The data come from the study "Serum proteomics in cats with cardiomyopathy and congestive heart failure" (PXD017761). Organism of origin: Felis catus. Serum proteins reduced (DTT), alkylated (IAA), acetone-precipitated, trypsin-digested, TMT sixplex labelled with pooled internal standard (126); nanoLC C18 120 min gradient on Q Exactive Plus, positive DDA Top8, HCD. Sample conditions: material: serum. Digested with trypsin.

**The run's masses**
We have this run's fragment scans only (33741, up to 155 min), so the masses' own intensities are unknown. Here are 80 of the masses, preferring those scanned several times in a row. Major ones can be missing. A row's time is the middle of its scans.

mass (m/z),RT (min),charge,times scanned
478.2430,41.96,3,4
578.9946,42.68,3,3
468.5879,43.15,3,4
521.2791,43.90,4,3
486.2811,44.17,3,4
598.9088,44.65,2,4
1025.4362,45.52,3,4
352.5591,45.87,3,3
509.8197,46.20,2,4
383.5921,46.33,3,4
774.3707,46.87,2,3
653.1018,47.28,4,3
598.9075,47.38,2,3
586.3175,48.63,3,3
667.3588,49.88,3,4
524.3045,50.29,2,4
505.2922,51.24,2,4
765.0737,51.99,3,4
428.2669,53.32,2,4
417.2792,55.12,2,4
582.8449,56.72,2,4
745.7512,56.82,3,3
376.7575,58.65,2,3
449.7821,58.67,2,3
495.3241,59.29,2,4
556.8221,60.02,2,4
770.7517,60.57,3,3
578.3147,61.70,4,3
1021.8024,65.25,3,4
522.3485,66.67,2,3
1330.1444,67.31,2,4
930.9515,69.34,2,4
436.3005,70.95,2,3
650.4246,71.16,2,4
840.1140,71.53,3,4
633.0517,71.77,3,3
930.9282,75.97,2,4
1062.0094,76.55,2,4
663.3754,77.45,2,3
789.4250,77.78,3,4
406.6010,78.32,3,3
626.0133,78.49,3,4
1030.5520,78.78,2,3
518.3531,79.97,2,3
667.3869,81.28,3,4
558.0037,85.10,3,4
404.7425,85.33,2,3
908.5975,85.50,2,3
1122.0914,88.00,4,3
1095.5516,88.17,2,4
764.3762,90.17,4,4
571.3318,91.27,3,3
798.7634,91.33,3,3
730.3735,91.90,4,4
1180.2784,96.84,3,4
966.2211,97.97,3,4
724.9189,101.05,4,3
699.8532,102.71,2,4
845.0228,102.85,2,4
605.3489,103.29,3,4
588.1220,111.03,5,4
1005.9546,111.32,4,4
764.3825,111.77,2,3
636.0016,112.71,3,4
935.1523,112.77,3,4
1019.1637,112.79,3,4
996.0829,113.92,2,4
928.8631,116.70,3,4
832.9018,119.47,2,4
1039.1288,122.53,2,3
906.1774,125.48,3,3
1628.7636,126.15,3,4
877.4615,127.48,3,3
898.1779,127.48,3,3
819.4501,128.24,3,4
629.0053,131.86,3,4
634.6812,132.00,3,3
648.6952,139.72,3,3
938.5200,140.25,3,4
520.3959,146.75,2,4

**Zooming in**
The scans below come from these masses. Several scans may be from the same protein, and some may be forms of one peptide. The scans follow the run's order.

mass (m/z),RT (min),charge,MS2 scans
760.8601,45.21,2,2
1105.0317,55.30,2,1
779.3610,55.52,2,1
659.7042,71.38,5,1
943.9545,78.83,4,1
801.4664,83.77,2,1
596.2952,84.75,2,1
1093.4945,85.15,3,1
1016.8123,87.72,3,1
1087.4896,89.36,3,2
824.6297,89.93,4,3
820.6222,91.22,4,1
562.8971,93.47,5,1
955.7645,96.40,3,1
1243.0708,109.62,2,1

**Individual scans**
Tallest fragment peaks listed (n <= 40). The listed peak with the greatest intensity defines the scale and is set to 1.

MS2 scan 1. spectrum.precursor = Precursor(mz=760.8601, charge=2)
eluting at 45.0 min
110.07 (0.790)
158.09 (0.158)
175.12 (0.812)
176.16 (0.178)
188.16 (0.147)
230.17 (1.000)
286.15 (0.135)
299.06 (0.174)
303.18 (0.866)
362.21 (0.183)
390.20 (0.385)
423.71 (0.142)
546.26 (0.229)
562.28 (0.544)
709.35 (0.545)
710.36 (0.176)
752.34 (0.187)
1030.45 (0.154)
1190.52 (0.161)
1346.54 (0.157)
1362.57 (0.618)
Suggested sequence: (+229.16)-C(+57.02)TAFHENEQR
ID confidence: 99%
Fragment matches: 110.07 imm(H), 158.09 y_1-17, 175.12 y_1, 230.17 intact tag, 286.15 y_2-17, 303.18 y_2, 362.21 a_1, 390.20 b_1, 423.71 b_5(2+), 546.26 y_4, 562.28 b_3, 709.35 b_4, 752.34 precursor-17(2+), 1030.45 y_8

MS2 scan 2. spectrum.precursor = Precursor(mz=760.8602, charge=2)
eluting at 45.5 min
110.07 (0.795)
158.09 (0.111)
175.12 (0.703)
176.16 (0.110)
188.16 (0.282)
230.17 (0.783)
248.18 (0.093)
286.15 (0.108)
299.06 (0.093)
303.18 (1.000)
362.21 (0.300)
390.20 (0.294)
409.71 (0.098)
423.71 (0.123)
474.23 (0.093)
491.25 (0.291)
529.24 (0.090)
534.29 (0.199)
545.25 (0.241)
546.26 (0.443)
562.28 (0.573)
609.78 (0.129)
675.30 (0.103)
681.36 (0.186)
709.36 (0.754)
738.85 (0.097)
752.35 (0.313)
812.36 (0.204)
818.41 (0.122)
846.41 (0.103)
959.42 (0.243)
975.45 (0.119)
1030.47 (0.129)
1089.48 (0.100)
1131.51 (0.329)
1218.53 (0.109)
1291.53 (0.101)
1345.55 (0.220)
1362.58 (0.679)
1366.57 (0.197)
Same precursor as scan 1. Shared peaks include scan 1's b_1, b_3, b_4, b_5(2+), y_1, y_2, y_4 and y_8.
Suggested sequence: (+229.16)-C(+57.02)TAFHENEQR
ID confidence: 99%
Fragment matches: 110.07 imm(H), 158.09 y_1-17, 175.12 y_1, 230.17 intact tag, 286.15 y_2-17, 303.18 y_2, 362.21 a_1, 390.20 b_1, 423.71 b_5(2+), 491.25 b_2, 529.24 y_4-17, 534.29 a_3, 545.25 b_7(2+), 546.26 y_4, 562.28 b_3, 609.78 b_8(2+), 675.30 y_5, 681.36 a_4, 709.36 b_4, 752.35 precursor-17(2+), 812.36 y_6, 846.41 b_5, 959.42 y_7, 975.45 b_6, 1030.47 y_8, 1089.48 b_7, 1131.51 y_9, 1218.53 b_8

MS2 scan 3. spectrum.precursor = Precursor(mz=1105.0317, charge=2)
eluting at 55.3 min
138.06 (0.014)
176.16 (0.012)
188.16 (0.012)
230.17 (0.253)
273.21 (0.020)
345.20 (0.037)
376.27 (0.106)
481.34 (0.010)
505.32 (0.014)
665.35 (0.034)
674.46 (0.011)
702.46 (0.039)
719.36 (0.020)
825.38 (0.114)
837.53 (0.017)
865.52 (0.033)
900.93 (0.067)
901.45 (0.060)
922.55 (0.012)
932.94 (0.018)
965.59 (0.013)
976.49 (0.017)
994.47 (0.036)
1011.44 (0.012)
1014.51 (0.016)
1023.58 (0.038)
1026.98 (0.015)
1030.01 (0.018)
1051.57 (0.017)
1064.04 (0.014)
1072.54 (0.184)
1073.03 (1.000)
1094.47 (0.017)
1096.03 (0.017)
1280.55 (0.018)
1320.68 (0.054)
Suggested sequence: (+229.16)-DK(+229.16)YGEM(+15.99)ADC(+57.02)C(+57.02)EK(+229.16)
ID confidence: 99%
Fragment matches: 230.17 intact tag, 345.20 b_1, 376.27 y_1, 505.32 y_2, 665.35 y_3, 674.46 a_2, 702.46 b_2, 825.38 y_4, 837.53 a_3, 865.52 b_3, 922.55 b_4, 932.94 y_11(2+), 1011.44 y_6, 1023.58 a_5, 1051.57 b_5, 1073.03 precursor-64(2+), 1096.03 precursor-18(2+), 1280.55 y_9-64, 1320.68 b_8-64

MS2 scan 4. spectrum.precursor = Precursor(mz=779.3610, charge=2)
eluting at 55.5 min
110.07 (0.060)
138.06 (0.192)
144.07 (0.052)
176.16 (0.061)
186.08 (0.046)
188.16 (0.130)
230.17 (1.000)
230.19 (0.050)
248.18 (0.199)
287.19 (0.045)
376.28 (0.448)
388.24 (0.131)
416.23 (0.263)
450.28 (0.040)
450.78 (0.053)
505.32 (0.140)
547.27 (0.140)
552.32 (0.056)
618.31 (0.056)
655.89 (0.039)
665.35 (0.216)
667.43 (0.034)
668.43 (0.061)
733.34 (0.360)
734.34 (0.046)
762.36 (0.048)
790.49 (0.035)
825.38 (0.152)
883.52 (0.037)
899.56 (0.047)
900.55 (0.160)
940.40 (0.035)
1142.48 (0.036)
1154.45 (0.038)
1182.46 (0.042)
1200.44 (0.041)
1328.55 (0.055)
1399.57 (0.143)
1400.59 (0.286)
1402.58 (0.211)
Against scan 3, the neutral mass is about 651.34 Da lighter. Recurring here: that scan's y_1, y_2, y_3 and y_4.
Suggested sequence: (+229.16)-GEMADC(+57.02)C(+57.02)EK(+229.16)
ID confidence: 99%
Fragment matches: 230.17 intact tag, 287.19 b_1, 376.28 y_1, 388.24 a_2, 416.23 b_2, 505.32 y_2, 547.27 b_3, 618.31 b_4, 665.35 y_3, 733.34 b_5, 825.38 y_4, 940.40 y_5, 1142.48 y_7, 1154.45 a_8, 1182.46 b_8

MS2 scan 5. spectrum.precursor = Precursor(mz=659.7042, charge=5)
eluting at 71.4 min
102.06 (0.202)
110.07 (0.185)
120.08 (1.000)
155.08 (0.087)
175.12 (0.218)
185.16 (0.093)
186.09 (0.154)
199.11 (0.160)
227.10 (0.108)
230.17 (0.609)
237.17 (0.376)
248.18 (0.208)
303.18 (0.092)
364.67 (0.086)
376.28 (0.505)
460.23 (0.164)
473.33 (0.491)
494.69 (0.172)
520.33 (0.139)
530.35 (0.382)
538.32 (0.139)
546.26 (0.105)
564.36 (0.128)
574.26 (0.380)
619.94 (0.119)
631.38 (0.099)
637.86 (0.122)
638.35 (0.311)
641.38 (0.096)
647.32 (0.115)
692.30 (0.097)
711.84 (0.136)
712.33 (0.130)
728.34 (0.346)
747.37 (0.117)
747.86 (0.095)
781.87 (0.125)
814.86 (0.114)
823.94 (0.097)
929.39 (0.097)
Against scan 2, this peptide measures about 1773.78 Da heavier. The peaks in common include scan 2's y_1, y_2 and y_4.
Suggested sequence: (+229.16)-DDNPGFGQLVTPEADAM(+15.99)C(+57.02)TAFHENEQR
ID confidence: 60%
Fragment matches: 102.06 imm(E), 110.07 imm(H), 120.08 imm(F), 175.12 y_1, 230.17 intact tag, 303.18 y_2, 460.23 b_2, 546.26 y_4, 574.26 b_3, 728.34 b_5

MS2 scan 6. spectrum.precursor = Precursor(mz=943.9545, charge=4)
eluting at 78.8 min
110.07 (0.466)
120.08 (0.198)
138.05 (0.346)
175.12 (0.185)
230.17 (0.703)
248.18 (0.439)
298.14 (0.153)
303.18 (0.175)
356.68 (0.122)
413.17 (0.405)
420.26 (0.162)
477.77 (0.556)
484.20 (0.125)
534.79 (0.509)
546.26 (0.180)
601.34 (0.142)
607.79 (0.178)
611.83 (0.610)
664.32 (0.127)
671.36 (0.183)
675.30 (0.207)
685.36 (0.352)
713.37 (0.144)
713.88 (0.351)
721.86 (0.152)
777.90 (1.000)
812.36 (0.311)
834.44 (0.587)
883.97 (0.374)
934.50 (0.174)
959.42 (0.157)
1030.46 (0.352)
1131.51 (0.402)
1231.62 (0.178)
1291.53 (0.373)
Relative to scan 2, this peptide measures about 2252.08 Da heavier. The peaks in common include that scan's y_1, y_2, y_4, y_5, y_6, y_7, y_8 and y_9.
Suggested sequence: (+229.16)-HK(+229.16)DDNPGFGQLVTPEADAMC(+57.02)TAFHENEQR
ID confidence: 99%
Fragment matches: 110.07 imm(H), 120.08 imm(F), 175.12 y_1, 230.17 intact tag, 298.14 int(PEA), 303.18 y_2, 413.17 int(PEAD), 420.26 b_3(2+), 477.77 b_4(2+), 484.20 int(PEADA), 534.79 b_5(2+), 546.26 y_4, 611.83 b_7(2+), 675.30 y_5, 685.36 b_8(2+), 713.88 b_9(2+), 777.90 b_10(2+), 812.36 y_6, 834.44 b_11(2+), 883.97 b_12(2+), 934.50 b_13(2+), 959.42 y_7, 1030.46 y_8, 1131.51 y_9, 1291.53 y_10

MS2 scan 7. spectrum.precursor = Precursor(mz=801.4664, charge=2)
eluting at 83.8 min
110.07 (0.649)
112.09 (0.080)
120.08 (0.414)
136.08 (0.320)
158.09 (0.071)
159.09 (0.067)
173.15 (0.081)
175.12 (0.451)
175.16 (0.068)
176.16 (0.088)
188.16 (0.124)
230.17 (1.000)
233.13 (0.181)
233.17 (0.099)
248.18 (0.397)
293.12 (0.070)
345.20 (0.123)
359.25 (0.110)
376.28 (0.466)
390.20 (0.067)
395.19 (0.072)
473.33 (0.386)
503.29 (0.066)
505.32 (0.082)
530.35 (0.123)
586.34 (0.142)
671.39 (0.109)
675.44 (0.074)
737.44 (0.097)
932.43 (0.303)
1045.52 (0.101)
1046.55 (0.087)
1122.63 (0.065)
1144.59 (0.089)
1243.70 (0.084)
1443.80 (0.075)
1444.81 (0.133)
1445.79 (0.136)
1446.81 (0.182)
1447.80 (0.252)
Suggested sequence: FLGK(+229.16)YLYEIAR
ID confidence: 65%
Fragment matches: 112.09 imm(R-17), 120.08 imm(F), 136.08 imm(Y), 158.09 y_1-17, 175.12 y_1, 230.17 intact tag, 233.17 a_2, 359.25 y_3, 671.39 y_9(2+), 675.44 b_4, 1243.70 b_8

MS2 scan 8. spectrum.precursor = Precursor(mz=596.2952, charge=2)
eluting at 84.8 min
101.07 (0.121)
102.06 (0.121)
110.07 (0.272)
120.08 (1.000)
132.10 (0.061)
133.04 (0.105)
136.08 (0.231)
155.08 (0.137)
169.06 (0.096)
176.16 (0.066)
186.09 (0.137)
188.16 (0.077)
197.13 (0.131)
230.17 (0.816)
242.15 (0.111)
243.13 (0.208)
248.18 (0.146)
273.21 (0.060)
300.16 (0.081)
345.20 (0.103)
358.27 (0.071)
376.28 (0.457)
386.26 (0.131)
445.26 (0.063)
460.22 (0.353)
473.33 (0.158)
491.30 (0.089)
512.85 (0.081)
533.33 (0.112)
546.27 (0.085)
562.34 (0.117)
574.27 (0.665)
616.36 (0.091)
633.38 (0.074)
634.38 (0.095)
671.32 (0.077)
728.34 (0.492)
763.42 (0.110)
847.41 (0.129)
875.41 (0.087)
Suggested sequence: (+229.16)-DDNPGFGQL
ID confidence: 99%
Fragment matches: 101.07 imm(Q), 120.08 imm(F), 132.10 y_1, 155.08 int(PG), 186.09 int(GQ), 230.17 intact tag, 242.15 y_2-18, 243.13 y_2-17, 300.16 y_3-17, 345.20 b_1, 460.22 b_2, 546.27 a_3, 574.27 b_3, 671.32 b_4, 728.34 b_5, 847.41 a_6, 875.41 b_6

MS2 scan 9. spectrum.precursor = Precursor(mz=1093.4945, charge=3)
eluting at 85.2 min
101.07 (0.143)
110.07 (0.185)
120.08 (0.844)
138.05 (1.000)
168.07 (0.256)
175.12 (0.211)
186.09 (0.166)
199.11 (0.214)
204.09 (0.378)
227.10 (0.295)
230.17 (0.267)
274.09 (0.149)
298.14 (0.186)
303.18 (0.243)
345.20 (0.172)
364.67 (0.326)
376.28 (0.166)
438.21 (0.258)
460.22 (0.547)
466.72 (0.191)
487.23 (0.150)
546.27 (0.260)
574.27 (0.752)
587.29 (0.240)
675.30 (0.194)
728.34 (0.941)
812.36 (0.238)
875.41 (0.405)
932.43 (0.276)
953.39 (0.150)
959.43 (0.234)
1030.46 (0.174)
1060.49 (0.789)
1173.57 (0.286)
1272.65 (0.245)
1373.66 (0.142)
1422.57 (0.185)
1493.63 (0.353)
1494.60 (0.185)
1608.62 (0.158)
Against scan 6, this peptide measures about 494.33 Da lighter. The peaks in common include that scan's y_1, y_2, y_4, y_5, y_6, y_7 and y_8.
Suggested sequence: (+229.16)-DDNPGFGQLVTPEADAMC(+57.02)TAFHENEQR
ID confidence: 99%
Fragment matches: 101.07 imm(Q), 110.07 imm(H), 120.08 imm(F), 175.12 y_1, 186.09 int(GQ), 199.11 int(TP), 227.10 int(PE), 230.17 intact tag, 298.14 int(PEA), 303.18 y_2, 345.20 b_1, 460.22 b_2, 487.23 int(PGFGQ), 546.27 y_4, 574.27 b_3, 675.30 y_5, 728.34 b_5, 812.36 y_6, 875.41 b_6, 932.43 b_7, 953.39 y_16(2+), 959.43 y_7, 1030.46 y_8, 1060.49 b_8, 1173.57 b_9, 1272.65 b_10, 1422.57 y_11, 1493.63 y_12

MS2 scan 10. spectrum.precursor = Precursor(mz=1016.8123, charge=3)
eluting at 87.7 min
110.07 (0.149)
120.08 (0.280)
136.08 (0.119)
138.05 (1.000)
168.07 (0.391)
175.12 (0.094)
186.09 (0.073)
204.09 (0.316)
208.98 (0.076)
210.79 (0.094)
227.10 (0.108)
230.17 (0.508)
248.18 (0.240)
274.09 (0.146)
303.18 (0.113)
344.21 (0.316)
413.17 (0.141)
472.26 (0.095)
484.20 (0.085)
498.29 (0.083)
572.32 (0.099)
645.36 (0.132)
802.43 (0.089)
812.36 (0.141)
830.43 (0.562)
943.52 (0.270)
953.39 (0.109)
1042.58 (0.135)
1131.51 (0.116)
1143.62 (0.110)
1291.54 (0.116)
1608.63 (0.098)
Against scan 9, the neutral mass is about 230.05 Da lighter. The peaks in common include that scan's y_1, y_2, y_6 and y_16(2+). Shifted by that mass: that scan's b_3 to 344.21 (b_1 here), b_5 to 498.29 (b_3 here), b_6 to 645.36 (b_4 here), b_8 to 830.43 (b_6 here), b_9 to 943.52 (b_7 here).
Suggested sequence: (+229.16)-NPGFGQLVTPEADAMC(+57.02)TAFHENEQR
ID confidence: 99%
Fragment matches: 110.07 imm(H), 120.08 imm(F), 175.12 y_1, 186.09 int(GQ), 227.10 int(PE), 230.17 intact tag, 303.18 y_2, 344.21 b_1, 413.17 int(PEAD), 484.20 int(PEADA), 498.29 b_3, 645.36 b_4, 802.43 a_6, 812.36 y_6, 830.43 b_6, 943.52 b_7, 953.39 y_16(2+), 1042.58 b_8, 1131.51 y_9, 1143.62 b_9, 1291.54 y_10, 1608.63 y_13

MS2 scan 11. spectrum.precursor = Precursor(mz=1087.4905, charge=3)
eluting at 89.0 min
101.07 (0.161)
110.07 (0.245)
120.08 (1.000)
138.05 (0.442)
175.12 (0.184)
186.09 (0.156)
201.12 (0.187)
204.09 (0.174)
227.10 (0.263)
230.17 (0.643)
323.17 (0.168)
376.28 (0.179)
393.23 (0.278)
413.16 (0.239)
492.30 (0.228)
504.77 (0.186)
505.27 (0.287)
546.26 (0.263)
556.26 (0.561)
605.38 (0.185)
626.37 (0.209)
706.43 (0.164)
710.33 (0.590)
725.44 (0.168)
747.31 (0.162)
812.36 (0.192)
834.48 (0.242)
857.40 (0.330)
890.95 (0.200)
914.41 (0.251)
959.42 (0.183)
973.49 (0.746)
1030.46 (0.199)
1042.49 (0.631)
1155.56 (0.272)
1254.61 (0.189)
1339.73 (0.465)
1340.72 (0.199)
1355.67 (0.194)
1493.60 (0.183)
Suggested sequence: (+229.16)-D(-18.01)DNPGFGQLVTPEADAMC(+57.02)TAFHENEQR
ID confidence: 45%
Other possibilities: (+229.16)-DD(-18.01)NPGFGQLVTPEADAMC(+57.02)TAFHENEQR (45%)
These differ only in where the modification sits.
Fragment matches for the leading candidate: 101.07 imm(Q), 110.07 imm(H), 120.08 imm(F), 175.12 y_1, 186.09 int(GQ), 201.12 int(VT), 227.10 int(PE), 230.17 intact tag, 413.16 int(PEAD), 546.26 y_4, 556.26 b_3, 710.33 b_5, 747.31 y_12(2+), 812.36 y_6, 857.40 b_6, 914.41 b_7, 959.42 y_7, 1030.46 y_8, 1042.49 b_8, 1155.56 b_9, 1254.61 b_10, 1355.67 b_11, 1493.60 y_12

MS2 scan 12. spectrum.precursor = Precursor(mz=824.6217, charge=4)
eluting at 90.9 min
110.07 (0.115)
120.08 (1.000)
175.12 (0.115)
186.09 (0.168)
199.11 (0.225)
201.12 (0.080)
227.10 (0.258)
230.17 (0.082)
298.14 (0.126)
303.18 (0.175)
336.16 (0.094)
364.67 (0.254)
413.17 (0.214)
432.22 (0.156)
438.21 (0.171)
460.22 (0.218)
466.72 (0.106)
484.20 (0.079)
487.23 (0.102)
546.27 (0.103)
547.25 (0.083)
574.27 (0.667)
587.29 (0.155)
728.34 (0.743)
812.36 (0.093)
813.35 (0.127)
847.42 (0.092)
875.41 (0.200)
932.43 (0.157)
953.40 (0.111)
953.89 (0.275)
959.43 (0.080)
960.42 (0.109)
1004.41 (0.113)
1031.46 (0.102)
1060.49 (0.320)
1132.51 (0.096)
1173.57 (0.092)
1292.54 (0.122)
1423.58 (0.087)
Against scan 9, this peptide measures about 17.00 Da heavier. Shared peaks include that scan's b_3, b_5, b_6, b_7, b_8, b_9, y_1 and y_2.
Suggested sequence: (+229.16)-DDNPGFGQLVTPEADAM(+15.99)C(+57.02)TAFHEN(+0.98)EQR
ID confidence: 50%
Other possibilities: (+229.16)-DDNPGFGQLVTP(+15.99)EADAMC(+57.02)TAFHEN(+0.98)EQR (45%)
These differ only in where the modification sits.
Fragment matches for the leading candidate: 110.07 imm(H), 120.08 imm(F), 175.12 y_1, 186.09 int(GQ), 199.11 int(TP), 201.12 int(VT), 227.10 int(PE), 230.17 intact tag, 298.14 int(PEA), 303.18 y_2, 413.17 int(PEAD), 432.22 y_3, 460.22 b_2, 484.20 int(PEADA), 487.23 int(PGFGQ), 546.27 a_3, 547.25 y_4, 574.27 b_3, 728.34 b_5, 813.35 y_6, 847.42 a_6, 875.41 b_6, 932.43 b_7, 960.42 y_7, 1031.46 y_8, 1060.49 b_8, 1132.51 y_9, 1173.57 b_9, 1292.54 y_10

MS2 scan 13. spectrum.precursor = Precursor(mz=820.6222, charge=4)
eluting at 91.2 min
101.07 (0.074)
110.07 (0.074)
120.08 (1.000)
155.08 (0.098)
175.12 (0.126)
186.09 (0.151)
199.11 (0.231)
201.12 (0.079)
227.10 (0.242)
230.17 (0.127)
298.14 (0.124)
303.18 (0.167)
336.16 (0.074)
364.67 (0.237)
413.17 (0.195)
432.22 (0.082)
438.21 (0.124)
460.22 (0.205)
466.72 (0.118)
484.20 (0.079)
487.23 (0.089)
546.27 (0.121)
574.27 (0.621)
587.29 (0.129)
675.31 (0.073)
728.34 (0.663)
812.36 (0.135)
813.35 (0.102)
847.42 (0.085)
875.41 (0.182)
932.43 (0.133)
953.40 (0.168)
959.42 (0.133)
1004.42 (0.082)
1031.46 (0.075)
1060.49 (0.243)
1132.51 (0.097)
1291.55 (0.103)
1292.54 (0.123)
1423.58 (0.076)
Suggested sequence: (+229.16)-DDNPGFGQLVTPEADAMC(+57.02)TAFHENEQR at M+1
ID confidence: 30%
Fragment matches: 101.07 imm(Q), 110.07 imm(H), 120.08 imm(F), 155.08 int(PG), 175.12 y_1, 186.09 int(GQ), 199.11 int(TP), 201.12 int(VT), 227.10 int(PE), 230.17 intact tag, 298.14 int(PEA), 303.18 y_2, 413.17 int(PEAD), 432.22 y_3, 460.22 b_2, 484.20 int(PEADA), 487.23 int(PGFGQ), 546.27 y_4, 574.27 b_3, 675.31 y_5, 728.34 b_5, 812.36 y_6, 847.42 a_6, 875.41 b_6, 932.43 b_7, 953.40 y_16(2+), 1060.49 b_8, 1291.55 y_10, 1292.54 y_10 13C

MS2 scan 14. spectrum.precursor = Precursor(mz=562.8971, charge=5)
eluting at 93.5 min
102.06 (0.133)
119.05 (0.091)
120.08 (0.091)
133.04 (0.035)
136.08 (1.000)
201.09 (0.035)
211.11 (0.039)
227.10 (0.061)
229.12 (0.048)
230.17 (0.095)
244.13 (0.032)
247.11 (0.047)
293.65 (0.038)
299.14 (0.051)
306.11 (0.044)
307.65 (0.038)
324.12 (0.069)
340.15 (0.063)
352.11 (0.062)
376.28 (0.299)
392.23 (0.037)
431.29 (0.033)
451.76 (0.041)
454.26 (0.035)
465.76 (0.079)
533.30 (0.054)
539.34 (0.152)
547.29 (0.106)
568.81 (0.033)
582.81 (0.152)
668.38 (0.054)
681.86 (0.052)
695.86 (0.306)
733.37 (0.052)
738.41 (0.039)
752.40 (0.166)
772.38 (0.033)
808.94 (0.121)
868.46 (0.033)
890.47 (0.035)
Suggested sequence: (+229.16)-RHPYFYAPELLYYAEEYK(+229.16)
ID confidence: 99%
Fragment matches: 102.06 imm(E), 120.08 imm(F), 136.08 imm(Y), 201.09 int(AE), 227.10 int(PE), 230.17 intact tag, 376.28 y_1, 392.23 b_4(2+), 465.76 b_5(2+), 539.34 y_2, 547.29 b_6(2+), 582.81 b_7(2+), 668.38 y_3, 695.86 b_9(2+), 752.40 b_10(2+), 808.94 b_11(2+), 868.46 y_5, 890.47 b_12(2+)

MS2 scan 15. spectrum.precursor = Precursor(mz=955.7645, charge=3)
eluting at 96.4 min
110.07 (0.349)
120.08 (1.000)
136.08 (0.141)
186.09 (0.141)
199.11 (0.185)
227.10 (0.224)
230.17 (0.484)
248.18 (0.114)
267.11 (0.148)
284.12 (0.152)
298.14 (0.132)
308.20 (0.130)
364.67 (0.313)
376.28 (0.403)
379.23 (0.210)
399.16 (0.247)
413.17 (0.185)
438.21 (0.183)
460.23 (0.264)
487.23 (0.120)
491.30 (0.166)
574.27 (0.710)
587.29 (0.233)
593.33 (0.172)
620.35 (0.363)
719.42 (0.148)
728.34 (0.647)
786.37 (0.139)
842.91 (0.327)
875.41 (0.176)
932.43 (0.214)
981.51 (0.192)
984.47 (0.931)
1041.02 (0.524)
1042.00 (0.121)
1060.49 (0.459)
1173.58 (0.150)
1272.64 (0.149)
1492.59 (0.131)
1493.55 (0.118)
Compared with scan 9, this peptide measures about 413.19 Da lighter. Recurring here: scan 9's b_2, b_3, b_5, b_6, b_7, b_8, b_9 and b_10. Moved by the same mass: that scan's y_6 to 399.16 (y_3 here).
Suggested sequence: (+229.16)-DDNPGFGQLVTPEADAMC(+57.02)TAFHEN
ID confidence: 90%
Fragment matches: 110.07 imm(H), 120.08 imm(F), 186.09 int(GQ), 199.11 int(TP), 227.10 int(PE), 230.17 intact tag, 267.11 int(HE), 298.14 int(PEA), 399.16 y_3, 413.17 int(PEAD), 460.23 b_2, 487.23 int(PGFGQ), 574.27 b_3, 728.34 b_5, 875.41 b_6, 932.43 b_7, 1060.49 b_8, 1173.58 b_9, 1272.64 b_10, 1492.59 y_13

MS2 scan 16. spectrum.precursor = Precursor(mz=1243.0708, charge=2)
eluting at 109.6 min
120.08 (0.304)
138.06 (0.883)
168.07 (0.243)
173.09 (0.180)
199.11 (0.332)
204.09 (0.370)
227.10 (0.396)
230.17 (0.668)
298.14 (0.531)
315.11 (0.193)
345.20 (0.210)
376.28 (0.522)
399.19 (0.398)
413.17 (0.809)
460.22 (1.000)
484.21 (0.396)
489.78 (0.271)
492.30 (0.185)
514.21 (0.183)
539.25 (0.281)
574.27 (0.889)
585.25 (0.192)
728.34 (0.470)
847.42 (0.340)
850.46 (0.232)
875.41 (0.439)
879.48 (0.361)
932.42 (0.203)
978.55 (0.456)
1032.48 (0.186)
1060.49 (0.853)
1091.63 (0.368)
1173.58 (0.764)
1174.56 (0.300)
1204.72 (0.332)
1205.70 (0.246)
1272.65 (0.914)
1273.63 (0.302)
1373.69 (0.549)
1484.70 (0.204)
Compared with scan 15, this peptide measures about 380.14 Da lighter. Shared peaks include scan 15's b_2, b_3, b_5, b_6, b_7, b_8, b_9 and b_10.
Suggested sequence: (+229.16)-DDNPGFGQLVTPEADAMC(+57.02)TAF
ID confidence: 99%
Fragment matches: 120.08 imm(F), 230.17 intact tag, 298.14 int(PEA), 345.20 b_1, 399.19 int(TPEA), 413.17 int(PEAD), 460.22 b_2, 484.21 int(PEADA), 574.27 b_3, 728.34 b_5, 847.42 a_6, 875.41 b_6, 932.42 b_7, 1060.49 b_8, 1173.58 b_9, 1272.65 b_10, 1373.69 b_11

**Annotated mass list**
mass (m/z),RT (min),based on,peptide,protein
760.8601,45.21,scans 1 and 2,(+229.16)-C(+57.02)TAFHENEQR,ALB
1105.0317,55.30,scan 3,(+229.16)-DK(+229.16)YGEM(+15.99)ADC(+57.02)C(+57.02)EK(+229.16),ALB
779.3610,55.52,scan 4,(+229.16)-GEMADC(+57.02)C(+57.02)EK(+229.16),ALB
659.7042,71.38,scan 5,(+229.16)-DDNPGFGQLVTPEADAM(+15.99)C(+57.02)TAFHENEQR (uncertain),"ALB, if the peptide is right"
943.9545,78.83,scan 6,(+229.16)-HK(+229.16)DDNPGFGQLVTPEADAMC(+57.02)TAFHENEQR,ALB
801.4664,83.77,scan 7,FLGK(+229.16)YLYEIAR (uncertain),"ALB, if the peptide is right"
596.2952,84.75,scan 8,(+229.16)-DDNPGFGQL,ALB
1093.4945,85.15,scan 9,(+229.16)-DDNPGFGQLVTPEADAMC(+57.02)TAFHENEQR,ALB
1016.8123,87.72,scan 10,(+229.16)-NPGFGQLVTPEADAMC(+57.02)TAFHENEQR,ALB
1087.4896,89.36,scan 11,(+229.16)-D(-18.01)DNPGFGQLVTPEADAMC(+57.02)TAFHENEQR (site uncertain),ALB
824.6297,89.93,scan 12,(+229.16)-DDNPGFGQLVTPEADAM(+15.99)C(+57.02)TAFHEN(+0.98)EQR (site uncertain),ALB
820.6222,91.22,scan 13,(+229.16)-DDNPGFGQLVTPEADAMC(+57.02)TAFHENEQR at M+1 (only a guess),"ALB, if the peptide is right"
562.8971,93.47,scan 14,(+229.16)-RHPYFYAPELLYYAEEYK(+229.16),ALB
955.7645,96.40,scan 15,(+229.16)-DDNPGFGQLVTPEADAMC(+57.02)TAFHEN,ALB
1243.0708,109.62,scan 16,(+229.16)-DDNPGFGQLVTPEADAMC(+57.02)TAF,ALB

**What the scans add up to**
- Scans 1, 2, 3, 4, 6, 8, 9, 10, 11, 12, 14, 15 and 16: 10 peptides of Albumin (ALB, P49064). These scans cover residues 106-117, 129-157 and 169-186 of its 608 residues. Scans 5, 7 and 13 may belong here too.